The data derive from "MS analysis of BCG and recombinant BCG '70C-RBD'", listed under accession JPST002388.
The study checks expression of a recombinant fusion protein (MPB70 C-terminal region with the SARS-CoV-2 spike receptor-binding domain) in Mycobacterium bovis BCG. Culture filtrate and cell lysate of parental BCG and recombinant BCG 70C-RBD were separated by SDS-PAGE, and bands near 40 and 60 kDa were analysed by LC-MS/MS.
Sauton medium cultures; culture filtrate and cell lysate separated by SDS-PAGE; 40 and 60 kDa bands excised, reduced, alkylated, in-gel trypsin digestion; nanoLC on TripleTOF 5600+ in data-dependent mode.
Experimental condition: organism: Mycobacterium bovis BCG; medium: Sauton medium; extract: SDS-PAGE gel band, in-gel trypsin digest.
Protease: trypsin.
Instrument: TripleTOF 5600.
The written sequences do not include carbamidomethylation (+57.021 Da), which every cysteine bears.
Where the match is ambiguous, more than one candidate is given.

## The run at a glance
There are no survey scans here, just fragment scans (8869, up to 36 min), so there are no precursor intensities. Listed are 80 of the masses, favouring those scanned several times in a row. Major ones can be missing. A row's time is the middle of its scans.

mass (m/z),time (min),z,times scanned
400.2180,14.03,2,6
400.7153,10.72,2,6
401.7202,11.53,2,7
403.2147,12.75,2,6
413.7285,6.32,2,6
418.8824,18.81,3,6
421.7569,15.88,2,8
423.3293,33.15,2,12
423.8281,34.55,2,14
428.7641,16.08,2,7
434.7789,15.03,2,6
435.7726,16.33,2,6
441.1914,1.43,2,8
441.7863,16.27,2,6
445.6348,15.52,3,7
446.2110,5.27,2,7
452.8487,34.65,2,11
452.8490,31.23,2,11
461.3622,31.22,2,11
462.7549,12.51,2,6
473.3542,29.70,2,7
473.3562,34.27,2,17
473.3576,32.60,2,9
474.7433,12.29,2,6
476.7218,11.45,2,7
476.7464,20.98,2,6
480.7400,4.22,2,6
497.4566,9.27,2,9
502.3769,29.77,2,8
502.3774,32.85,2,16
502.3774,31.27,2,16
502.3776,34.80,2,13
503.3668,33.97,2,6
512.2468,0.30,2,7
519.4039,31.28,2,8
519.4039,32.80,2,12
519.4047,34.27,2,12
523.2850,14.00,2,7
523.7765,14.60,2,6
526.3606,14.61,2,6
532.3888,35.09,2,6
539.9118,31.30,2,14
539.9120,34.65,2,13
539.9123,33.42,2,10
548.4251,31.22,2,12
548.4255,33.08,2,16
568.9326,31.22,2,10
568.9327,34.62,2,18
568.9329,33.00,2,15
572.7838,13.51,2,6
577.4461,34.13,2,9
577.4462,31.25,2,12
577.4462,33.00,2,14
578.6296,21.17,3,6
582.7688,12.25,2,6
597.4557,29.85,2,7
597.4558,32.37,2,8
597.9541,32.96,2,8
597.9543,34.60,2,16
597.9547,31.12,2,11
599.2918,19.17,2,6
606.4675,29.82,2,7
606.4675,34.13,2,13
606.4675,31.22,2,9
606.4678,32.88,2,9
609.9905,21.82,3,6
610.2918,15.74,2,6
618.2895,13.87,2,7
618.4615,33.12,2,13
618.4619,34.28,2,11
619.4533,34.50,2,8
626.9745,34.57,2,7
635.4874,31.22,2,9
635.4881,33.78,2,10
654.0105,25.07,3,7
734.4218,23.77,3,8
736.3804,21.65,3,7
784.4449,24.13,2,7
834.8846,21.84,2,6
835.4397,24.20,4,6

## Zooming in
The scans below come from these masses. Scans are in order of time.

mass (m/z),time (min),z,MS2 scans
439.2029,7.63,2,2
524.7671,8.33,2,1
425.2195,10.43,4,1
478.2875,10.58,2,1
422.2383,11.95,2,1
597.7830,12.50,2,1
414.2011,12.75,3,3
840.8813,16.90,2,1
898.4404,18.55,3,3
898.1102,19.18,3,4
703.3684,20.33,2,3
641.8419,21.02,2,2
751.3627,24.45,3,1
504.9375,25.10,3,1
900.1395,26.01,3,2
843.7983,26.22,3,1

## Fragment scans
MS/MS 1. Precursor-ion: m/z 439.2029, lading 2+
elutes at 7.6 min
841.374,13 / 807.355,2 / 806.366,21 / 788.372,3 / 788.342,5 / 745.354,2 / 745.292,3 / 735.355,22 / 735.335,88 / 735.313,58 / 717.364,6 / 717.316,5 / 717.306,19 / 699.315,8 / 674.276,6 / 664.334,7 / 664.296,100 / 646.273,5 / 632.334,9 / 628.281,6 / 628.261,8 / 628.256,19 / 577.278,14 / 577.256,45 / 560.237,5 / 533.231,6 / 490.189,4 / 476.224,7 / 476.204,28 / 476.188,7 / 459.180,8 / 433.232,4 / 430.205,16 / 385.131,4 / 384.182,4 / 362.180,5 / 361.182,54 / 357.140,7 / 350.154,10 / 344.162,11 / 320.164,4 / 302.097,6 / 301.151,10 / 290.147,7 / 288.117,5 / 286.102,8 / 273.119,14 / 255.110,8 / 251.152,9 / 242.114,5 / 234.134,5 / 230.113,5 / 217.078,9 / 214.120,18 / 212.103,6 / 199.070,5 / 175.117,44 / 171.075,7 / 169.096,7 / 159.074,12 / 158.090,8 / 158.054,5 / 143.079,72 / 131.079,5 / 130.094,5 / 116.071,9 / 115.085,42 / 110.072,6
Candidate: AAASTDADR (near certain, 99%)
Peak labels: 115.085 (a2) | 143.079 (b2) | 158.090 (y1-NH3) | 175.117 (y1) | 212.103 (int. AAS-H2O) | 214.120 (b3) | 230.113 (int. AAS) | 273.119 (y2-NH3) | 288.117 (int. TDA) | 290.147 (y2) | 301.151 (b4) | 302.097 (int. DAD) | 344.162 (y3-NH3) | 361.182 (y3) | 384.182 (b5-H2O) | 430.205 (precursor-H2O++) | 459.180 (y4-NH3) | 476.204 (y4) | 560.237 (y5-NH3) | 577.256 (y5) | 646.273 (y6-H2O) | 664.296 (y6) | 717.316 (y7-H2O) | 735.335 (y7) | 788.342 (y8-H2O) | 806.366 (y8)

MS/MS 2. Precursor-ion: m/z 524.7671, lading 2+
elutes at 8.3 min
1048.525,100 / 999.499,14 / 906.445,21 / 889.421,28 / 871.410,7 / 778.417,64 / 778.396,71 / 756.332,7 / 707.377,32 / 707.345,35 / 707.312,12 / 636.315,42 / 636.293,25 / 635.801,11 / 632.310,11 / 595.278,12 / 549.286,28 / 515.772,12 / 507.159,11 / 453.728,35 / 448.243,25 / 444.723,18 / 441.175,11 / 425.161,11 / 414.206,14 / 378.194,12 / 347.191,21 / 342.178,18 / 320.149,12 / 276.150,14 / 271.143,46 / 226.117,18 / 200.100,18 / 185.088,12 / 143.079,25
Candidate: AAQAASTTAEK (near certain, 99%)
Peak labels: 143.079 (b2) | 200.100 (int. AQ) | 271.143 (b3) | 276.150 (y2) | 342.178 (b4) | 347.191 (y3) | 444.723 (y9-H2O++) | 448.243 (y4) | 453.728 (y9++) | 515.772 (precursor-H2O++) | 549.286 (y5) | 636.315 (y6) | 707.345 (y7) | 778.396 (y8) | 889.421 (y9-NH3) | 906.445 (y9) | 1048.525 (precursor)

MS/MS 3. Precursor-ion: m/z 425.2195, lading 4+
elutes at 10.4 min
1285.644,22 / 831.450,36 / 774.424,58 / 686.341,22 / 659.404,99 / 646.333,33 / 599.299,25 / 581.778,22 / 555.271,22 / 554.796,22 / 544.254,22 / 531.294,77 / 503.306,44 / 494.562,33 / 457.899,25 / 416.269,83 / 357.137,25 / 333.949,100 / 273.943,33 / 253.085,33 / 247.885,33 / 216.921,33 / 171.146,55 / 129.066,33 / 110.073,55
Candidate: VVQSSAQSHDKDLQR (very likely, 90%)
Peak labels: 110.073 (Imm-H) | 416.269 (y3) | 457.899 (y12+++) | 531.294 (y4) | 554.796 (y9-H2O++) | 555.271 (b6-NH3) | 599.299 (y10++) | 659.404 (y5) | 686.341 (y12++) | 774.424 (y6)

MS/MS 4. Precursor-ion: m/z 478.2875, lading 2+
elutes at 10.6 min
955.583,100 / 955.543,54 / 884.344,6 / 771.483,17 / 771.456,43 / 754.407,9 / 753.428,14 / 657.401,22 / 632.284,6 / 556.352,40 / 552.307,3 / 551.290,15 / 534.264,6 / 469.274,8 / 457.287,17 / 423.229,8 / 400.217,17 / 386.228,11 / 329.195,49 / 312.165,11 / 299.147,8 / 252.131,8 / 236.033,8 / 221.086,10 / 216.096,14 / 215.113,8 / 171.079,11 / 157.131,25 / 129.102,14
Candidate: AINTVKPGR (near certain, 99%)
Peak labels: 157.131 (a2) | 215.113 (y2-NH3) | 216.096 (int. NT) | 312.165 (y3-NH3) | 329.195 (y3) | 386.228 (y7++) | 400.217 (b4) | 457.287 (y4) | 469.274 (precursor-H2O++) | 556.352 (y5) | 657.401 (y6) | 753.428 (y7-H2O) | 754.407 (y7-NH3) | 771.456 (y7)

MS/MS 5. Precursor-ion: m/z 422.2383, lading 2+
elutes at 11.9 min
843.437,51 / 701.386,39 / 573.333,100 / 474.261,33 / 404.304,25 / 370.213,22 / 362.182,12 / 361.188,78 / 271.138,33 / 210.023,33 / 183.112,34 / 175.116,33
Candidate: AAQVIADR (near certain, 99%)
Peak labels: 175.116 (y1) | 271.138 (b3) | 361.188 (y3) | 370.213 (b4) | 474.261 (y4) | 573.333 (y5) | 701.386 (y6)

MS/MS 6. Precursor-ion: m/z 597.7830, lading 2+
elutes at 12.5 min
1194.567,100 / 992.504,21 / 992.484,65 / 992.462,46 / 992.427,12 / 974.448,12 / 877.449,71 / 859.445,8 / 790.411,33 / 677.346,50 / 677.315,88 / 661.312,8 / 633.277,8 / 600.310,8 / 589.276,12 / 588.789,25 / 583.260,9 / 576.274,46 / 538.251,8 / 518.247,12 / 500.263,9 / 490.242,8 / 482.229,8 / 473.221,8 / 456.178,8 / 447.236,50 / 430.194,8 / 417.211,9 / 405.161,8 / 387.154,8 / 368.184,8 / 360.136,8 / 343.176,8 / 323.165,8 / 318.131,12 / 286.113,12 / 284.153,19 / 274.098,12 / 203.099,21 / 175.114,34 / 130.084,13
Candidate: TTDSLTESANR (near certain, 99%)
Peak labels: 203.099 (b2) | 318.131 (b3) | 343.176 (y3-NH3) | 387.154 (b4-H2O) | 405.161 (b4) | 447.236 (y4) | 518.247 (b5) | 538.251 (y10-H2O++) | 576.274 (y5) | 588.789 (precursor-H2O++) | 589.276 (precursor-NH3++) | 677.315 (y6) | 790.411 (y7) | 877.449 (y8) | 974.448 (y9-H2O) | 992.462 (y9) | 1194.567 (precursor)

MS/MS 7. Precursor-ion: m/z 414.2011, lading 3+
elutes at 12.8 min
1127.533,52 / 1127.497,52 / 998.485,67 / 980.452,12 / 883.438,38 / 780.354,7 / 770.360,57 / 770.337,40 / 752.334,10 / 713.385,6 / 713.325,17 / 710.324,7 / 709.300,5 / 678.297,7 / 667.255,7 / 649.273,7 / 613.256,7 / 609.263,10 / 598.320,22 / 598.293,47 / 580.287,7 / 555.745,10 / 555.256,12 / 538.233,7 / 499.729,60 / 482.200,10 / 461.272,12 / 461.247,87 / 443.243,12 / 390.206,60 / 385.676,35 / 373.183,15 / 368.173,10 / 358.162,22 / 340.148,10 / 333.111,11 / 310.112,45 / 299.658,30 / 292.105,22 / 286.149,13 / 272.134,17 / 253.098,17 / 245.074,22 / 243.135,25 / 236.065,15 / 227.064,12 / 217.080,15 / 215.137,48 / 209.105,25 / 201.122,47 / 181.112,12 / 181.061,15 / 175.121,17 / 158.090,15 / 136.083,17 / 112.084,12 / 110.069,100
Candidate: LEDIGDHATGGR (near certain, 99%)
Peak labels: 110.069 (Imm-H) | 158.090 (y1-NH3) | 175.121 (y1) | 209.105 (int. HA) | 215.137 (a2) | 243.135 (b2) | 272.134 (y3-NH3) | 299.658 (y6++) | 340.148 (b3-H2O) | 358.162 (b3) | 373.183 (y4-NH3) | 385.676 (y8++) | 390.206 (y4) | 443.243 (y5-H2O) | 461.247 (y5) | 499.729 (y10++) | 555.256 (y11-H2O++) | 555.745 (y11-NH3++) | 580.287 (y6-H2O) | 713.325 (y7) | 752.334 (y8-H2O) | 770.360 (y8) | 780.354 (b7) | 883.438 (y9) | 980.452 (y10-H2O) | 998.485 (y10) | 1127.497 (y11)

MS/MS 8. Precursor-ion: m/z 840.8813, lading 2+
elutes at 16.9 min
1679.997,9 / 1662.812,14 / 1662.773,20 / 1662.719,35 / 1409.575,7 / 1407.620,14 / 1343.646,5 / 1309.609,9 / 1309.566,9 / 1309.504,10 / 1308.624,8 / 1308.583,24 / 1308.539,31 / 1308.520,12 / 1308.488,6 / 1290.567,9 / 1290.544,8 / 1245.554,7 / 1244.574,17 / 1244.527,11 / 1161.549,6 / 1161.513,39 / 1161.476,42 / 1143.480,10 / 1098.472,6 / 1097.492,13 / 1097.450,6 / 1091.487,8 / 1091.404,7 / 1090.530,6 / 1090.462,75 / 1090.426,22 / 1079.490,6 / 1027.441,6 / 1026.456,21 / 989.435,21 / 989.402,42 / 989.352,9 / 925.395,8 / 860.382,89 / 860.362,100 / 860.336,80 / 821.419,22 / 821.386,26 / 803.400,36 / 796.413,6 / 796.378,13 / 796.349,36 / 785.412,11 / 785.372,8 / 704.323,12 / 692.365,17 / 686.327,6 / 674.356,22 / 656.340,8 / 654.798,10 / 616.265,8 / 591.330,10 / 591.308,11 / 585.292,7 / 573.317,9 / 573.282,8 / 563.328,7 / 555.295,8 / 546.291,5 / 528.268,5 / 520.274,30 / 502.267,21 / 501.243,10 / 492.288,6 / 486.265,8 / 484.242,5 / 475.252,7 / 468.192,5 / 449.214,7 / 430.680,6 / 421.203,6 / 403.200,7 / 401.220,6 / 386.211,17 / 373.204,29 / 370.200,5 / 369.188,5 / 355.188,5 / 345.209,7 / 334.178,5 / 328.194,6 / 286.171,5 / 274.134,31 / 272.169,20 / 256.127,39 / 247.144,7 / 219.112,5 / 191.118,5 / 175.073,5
Candidate: SSVVFATEPM[Oxidation]DDNPR (near certain, 99%)
Peak labels: 175.073 (b2) | 191.118 (int. FA-CO) | 219.112 (int. FA) | 247.144 (int. VF) | 256.127 (b3-H2O) | 272.169 (y2) | 274.134 (b3) | 345.209 (a4) | 369.188 (y3-NH3) | 373.204 (b4) | 386.211 (y3) | 430.680 (y7++) | 501.243 (y4) | 502.267 (b5-H2O) | 520.274 (b5) | 591.308 (b6) | 616.265 (y5) | 674.356 (b7-H2O) | 692.365 (b7) | 704.323 (y12++) | 796.349 (y7-CH4SO) | 803.400 (b8-H2O) | 821.419 (b8) | 860.362 (y7) | 925.395 (y8-CH4SO) | 989.402 (y8) | 1090.462 (y9) | 1143.480 (y10-H2O) | 1161.476 (y10) | 1290.544 (y11-H2O) | 1308.539 (y11) | 1407.620 (y12) | 1409.575 (b13)

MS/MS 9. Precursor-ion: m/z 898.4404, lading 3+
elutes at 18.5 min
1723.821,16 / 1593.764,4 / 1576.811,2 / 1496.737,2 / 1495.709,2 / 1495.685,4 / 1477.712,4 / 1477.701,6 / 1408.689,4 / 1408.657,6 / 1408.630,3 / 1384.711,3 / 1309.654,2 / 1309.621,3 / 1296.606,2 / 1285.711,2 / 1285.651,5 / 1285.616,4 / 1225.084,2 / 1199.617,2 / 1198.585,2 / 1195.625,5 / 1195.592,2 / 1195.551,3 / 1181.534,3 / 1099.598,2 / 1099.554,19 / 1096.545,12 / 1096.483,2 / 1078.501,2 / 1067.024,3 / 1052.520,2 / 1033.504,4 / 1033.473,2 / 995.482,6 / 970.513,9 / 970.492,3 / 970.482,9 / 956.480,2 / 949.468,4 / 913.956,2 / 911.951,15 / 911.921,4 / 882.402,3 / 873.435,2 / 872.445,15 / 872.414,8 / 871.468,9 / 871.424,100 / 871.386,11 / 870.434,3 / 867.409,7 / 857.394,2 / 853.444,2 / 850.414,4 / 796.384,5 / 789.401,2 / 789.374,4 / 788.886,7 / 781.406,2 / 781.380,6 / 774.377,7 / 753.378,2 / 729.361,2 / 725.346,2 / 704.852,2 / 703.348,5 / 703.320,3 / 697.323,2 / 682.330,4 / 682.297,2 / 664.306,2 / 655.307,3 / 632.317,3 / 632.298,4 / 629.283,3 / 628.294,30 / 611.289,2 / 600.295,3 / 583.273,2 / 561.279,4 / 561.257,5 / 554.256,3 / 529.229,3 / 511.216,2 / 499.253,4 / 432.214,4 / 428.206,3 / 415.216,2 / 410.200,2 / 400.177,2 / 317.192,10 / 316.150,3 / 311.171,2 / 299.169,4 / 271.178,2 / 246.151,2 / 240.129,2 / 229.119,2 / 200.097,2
Candidate: AGAVEAEPAAGAGEQVSVEVPAAAEN[Deamidated]AAR (near certain, 98%)
Peak labels: 229.119 (int. VE) | 246.151 (y2) | 271.178 (a4) | 299.169 (b4) | 311.171 (int. PAAA) | 316.150 (int. SVE) | 317.192 (y3) | 410.200 (b5-H2O) | 415.216 (int. VSVE) | 428.206 (b5) | 432.214 (y4) | 499.253 (b6) | 561.257 (y5) | 600.295 (a7) | 628.294 (b7) | 632.298 (y6) | 703.348 (y7) | 725.346 (b8) | 774.377 (y8) | 796.384 (b9) | 867.409 (b10) | 871.424 (y9) | 913.956 (y19++) | 949.468 (y20++) | 970.492 (y10) | 995.482 (b12) | 1033.504 (y22++) | 1052.520 (b13) | 1099.554 (y11) | 1181.534 (b14) | 1198.585 (y12) | 1285.651 (y13) | 1309.621 (b15) | 1384.711 (y14) | 1408.657 (b16) | 1477.701 (b17-H2O) | 1495.709 (b17) | 1723.821 (b19)

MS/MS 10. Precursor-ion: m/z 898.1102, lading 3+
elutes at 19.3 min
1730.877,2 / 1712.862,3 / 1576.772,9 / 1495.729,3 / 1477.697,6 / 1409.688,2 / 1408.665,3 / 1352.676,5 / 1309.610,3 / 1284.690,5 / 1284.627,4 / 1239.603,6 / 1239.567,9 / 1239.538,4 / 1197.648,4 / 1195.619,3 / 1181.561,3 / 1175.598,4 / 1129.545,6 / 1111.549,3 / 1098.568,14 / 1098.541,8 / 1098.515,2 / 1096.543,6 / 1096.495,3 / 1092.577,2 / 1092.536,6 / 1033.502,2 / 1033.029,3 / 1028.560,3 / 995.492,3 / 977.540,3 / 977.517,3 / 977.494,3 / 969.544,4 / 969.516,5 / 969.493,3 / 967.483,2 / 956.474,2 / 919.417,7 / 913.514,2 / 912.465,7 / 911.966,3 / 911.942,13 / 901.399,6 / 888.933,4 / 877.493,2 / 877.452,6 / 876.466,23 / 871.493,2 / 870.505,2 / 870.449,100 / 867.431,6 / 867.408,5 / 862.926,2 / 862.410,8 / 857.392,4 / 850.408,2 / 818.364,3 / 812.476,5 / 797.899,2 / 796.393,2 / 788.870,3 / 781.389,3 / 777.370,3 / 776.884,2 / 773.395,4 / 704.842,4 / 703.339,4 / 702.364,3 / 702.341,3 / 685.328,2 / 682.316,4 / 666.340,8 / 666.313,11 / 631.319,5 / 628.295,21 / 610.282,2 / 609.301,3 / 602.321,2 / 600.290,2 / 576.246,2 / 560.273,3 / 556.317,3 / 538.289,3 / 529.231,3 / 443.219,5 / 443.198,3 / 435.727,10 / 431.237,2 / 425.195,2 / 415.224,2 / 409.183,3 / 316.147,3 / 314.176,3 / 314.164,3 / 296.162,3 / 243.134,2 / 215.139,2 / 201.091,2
Relative to scan 9, this peptide measures about 0.99 Da lighter. Shared peaks include scan 9's b7, b9, b12, b15, b16 and b17. Moved by the same mass: scan 9's y5 to 560.273, y6 to 631.319, y7 to 702.364, y8 to 773.395, y9 to 870.449.
Candidate: AGAVEAEPAAGAGEQVSVEVPAAAENAAR (near certain, 99%)
Peak labels: 415.224 (int. VSVE) | 431.237 (y4) | 435.727 (y9++) | 560.273 (y5) | 610.282 (b7-H2O) | 628.295 (b7) | 631.319 (y6) | 685.328 (y7-NH3) | 702.364 (y7) | 773.395 (y8) | 796.393 (b9) | 867.431 (b10) | 870.449 (y9) | 969.516 (y10) | 977.494 (b12-H2O) | 995.492 (b12) | 1033.029 (y22++) | 1098.541 (y11) | 1181.561 (b14) | 1197.648 (y12) | 1309.610 (b15) | 1408.665 (b16) | 1477.697 (b17-H2O) | 1495.729 (b17) | 1576.772 (b18-H2O)

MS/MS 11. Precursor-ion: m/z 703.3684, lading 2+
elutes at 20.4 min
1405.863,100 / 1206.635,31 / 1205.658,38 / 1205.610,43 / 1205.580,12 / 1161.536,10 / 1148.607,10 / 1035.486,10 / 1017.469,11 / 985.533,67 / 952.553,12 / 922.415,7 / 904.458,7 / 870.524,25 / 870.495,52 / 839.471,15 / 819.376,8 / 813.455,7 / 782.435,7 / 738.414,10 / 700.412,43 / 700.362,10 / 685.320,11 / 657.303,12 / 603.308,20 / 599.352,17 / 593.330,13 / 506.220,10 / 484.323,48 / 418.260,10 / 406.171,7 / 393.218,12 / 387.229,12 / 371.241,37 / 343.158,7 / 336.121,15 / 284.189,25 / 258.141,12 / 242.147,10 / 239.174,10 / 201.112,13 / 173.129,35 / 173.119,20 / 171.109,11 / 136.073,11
Candidate: TVGYDGLTDIPVR (near certain, 99%)
Peak labels: 136.073 (Imm-Y) | 173.129 (a2) | 258.141 (b3) | 336.121 (int. GYD) | 371.241 (y3) | 484.323 (y4) | 599.352 (y5) | 603.308 (y11++) | 700.412 (y6) | 870.495 (y8) | 922.415 (b9) | 985.533 (y9) | 1017.469 (b10-H2O) | 1035.486 (b10) | 1148.607 (y10) | 1205.610 (y11)

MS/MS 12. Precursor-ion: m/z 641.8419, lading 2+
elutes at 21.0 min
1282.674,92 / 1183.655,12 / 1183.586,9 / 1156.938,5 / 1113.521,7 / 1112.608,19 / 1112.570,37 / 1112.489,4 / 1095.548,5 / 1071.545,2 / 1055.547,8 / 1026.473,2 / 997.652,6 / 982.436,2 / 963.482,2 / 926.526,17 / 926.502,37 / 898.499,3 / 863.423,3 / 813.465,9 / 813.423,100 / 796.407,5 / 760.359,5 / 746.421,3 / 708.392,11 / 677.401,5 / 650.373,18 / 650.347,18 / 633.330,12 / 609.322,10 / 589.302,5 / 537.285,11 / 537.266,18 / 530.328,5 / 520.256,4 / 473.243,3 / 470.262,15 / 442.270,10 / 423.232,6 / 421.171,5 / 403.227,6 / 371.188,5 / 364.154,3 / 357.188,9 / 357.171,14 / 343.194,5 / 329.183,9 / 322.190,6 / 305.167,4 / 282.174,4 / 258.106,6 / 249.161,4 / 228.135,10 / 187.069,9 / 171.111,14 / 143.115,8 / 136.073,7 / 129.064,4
Candidate: VAGEIYLNTFR (near certain, 99%)
Peak labels: 129.064 (int. AG) | 136.073 (Imm-Y) | 143.115 (a2) | 171.111 (b2) | 228.135 (b3) | 258.106 (int. AGE) | 322.190 (y2) | 329.183 (a4) | 357.171 (b4) | 423.232 (y3) | 470.262 (b5) | 520.256 (y4-NH3) | 537.285 (y4) | 633.330 (b6) | 650.373 (y5) | 746.421 (b7) | 796.407 (y6-NH3) | 813.423 (y6) | 926.502 (y7) | 1055.547 (y8) | 1095.548 (y9-NH3) | 1112.570 (y9) | 1282.674 (precursor)

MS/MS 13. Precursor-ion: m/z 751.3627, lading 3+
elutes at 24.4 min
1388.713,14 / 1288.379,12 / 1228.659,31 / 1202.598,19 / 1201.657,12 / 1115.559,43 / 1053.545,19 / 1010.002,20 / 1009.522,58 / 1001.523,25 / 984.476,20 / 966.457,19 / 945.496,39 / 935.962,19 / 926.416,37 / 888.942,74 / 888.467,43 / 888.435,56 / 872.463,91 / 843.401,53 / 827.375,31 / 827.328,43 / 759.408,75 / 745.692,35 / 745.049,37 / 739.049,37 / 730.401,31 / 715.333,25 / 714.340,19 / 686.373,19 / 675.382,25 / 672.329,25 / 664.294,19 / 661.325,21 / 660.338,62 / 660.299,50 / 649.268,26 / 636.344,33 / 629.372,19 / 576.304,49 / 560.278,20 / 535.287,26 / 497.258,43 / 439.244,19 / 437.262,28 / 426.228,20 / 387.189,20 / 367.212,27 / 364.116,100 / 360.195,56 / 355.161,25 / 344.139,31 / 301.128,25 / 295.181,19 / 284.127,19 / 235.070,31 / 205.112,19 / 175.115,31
Candidate: M[Oxidation]SELGFDIDLNELVYHGQR (very likely, 90%)
Peak labels: 175.115 (y1) | 360.195 (y3) | 364.116 (b3) | 497.258 (y4) | 672.329 (y11++) | 745.692 (precursor-NH3+++) | 872.463 (y7) | 888.435 (y15++) | 888.942 (y15++ isotope) | 935.962 (y16-H2O++) | 966.457 (b17-H2O++) | 984.476 (y8-NH3) | 1001.523 (y8) | 1009.522 (y17++) | 1115.559 (y9) | 1228.659 (y10)

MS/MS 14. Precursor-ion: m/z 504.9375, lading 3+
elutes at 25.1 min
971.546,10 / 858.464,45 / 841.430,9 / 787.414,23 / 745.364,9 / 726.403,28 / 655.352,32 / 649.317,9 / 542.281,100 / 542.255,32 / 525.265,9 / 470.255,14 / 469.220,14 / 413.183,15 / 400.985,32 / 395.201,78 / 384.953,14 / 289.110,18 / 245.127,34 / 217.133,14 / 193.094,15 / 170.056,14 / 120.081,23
Candidate: WDKPFLAIFGYR (very likely, 90%)
Peak labels: 120.081 (Imm-F) | 395.201 (y3) | 413.183 (b3-NH3) | 542.281 (y4) | 655.352 (y5) | 726.403 (y6) | 787.414 (b6) | 841.430 (b7-NH3) | 858.464 (b7) | 971.546 (b8)

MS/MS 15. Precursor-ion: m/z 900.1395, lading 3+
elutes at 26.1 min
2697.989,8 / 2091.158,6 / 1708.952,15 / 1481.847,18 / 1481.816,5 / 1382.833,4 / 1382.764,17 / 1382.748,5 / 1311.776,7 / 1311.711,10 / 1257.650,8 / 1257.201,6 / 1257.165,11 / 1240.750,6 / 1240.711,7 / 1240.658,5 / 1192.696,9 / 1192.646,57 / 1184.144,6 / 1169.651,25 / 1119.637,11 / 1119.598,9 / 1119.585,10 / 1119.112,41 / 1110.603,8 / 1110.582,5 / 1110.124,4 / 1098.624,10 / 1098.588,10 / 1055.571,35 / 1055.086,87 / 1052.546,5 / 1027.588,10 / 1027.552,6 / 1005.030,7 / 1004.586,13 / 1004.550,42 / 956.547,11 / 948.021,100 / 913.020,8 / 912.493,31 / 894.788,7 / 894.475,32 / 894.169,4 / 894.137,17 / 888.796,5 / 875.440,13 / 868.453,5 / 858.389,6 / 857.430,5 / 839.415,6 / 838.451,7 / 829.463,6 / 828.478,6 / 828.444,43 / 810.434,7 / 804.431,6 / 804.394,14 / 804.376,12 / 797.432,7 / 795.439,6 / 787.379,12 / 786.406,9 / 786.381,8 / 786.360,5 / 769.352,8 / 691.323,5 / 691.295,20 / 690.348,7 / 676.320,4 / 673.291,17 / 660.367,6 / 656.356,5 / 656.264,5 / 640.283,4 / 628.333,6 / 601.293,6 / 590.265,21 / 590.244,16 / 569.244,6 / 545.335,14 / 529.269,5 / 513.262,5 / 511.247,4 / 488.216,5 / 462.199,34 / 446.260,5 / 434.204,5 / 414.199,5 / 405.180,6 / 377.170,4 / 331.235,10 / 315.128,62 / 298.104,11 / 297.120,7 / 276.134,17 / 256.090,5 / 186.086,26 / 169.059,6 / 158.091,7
Candidate: NAEFQTLADQVVAAAAAAKPADVDALK (near certain, 99%)
Peak labels: 158.091 (a2) | 169.059 (b2-NH3) | 186.086 (b2) | 276.134 (int. FQ) | 297.120 (b3-H2O) | 298.104 (b3-NH3) | 315.128 (b3) | 331.235 (y3) | 405.180 (int. EFQ) | 414.199 (int. ADQV) | 434.204 (a4) | 446.260 (y4) | 462.199 (b4) | 545.335 (y5) | 590.265 (b5) | 656.356 (y14++) | 660.367 (y6) | 673.291 (b6-H2O) | 691.295 (b6) | 786.381 (b7-H2O) | 804.394 (b7) | 810.434 (y8-H2O) | 828.444 (y8) | 838.451 (y25+++) | 857.430 (b8-H2O) | 858.389 (b8-NH3) | 875.440 (b8) | 894.137 (precursor-H2O+++) | 894.475 (precursor-NH3+++) | 912.493 (y19++) | 948.021 (y20++) | 956.547 (y9) | 1004.550 (y21++) | 1027.588 (y10) | 1055.086 (y22++) | 1098.624 (y11) | 1110.124 (y23-H2O++) | 1110.603 (y23-NH3++) | 1119.112 (y23++) | 1169.651 (y12) | 1184.144 (y24-NH3++) | 1192.646 (y24++) | 1240.711 (y13) | 1257.165 (y25++) | 1311.711 (y14) | 1382.764 (y15) | 1481.847 (y16) | 1708.952 (y18) | 2091.158 (y22-H2O)

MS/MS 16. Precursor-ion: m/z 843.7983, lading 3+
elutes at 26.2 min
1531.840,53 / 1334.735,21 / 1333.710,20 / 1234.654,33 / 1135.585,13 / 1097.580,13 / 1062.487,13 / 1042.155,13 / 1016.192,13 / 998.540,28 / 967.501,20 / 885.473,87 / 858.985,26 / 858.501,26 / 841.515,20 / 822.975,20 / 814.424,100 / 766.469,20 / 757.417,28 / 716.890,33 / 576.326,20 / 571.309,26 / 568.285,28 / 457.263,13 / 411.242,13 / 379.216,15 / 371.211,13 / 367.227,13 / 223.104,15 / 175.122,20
Candidate: VVPGTALQGNLDPAVVLAGWPAVER (very likely, 90%)
Peak labels: 175.122 (y1) | 571.309 (y5) | 814.424 (y7) | 885.473 (y8) | 998.540 (y9) | 1333.710 (b14) | 1531.840 (b16)

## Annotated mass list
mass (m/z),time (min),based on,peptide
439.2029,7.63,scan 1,AAASTDADR
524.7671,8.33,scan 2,AAQAASTTAEK
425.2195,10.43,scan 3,VVQSSAQSHDKDLQR
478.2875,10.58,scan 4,AINTVKPGR
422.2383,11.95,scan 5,AAQVIADR
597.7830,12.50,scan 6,TTDSLTESANR
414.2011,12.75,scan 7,LEDIGDHATGGR
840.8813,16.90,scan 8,SSVVFATEPM[Oxidation]DDNPR
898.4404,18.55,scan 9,AGAVEAEPAAGAGEQVSVEVPAAAEN[Deamidated]AAR
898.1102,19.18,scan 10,AGAVEAEPAAGAGEQVSVEVPAAAENAAR
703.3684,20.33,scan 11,TVGYDGLTDIPVR
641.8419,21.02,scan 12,VAGEIYLNTFR
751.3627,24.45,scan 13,M[Oxidation]SELGFDIDLNELVYHGQR
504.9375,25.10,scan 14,WDKPFLAIFGYR
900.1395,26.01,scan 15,NAEFQTLADQVVAAAAAAKPADVDALK
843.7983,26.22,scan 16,VVPGTALQGNLDPAVVLAGWPAVER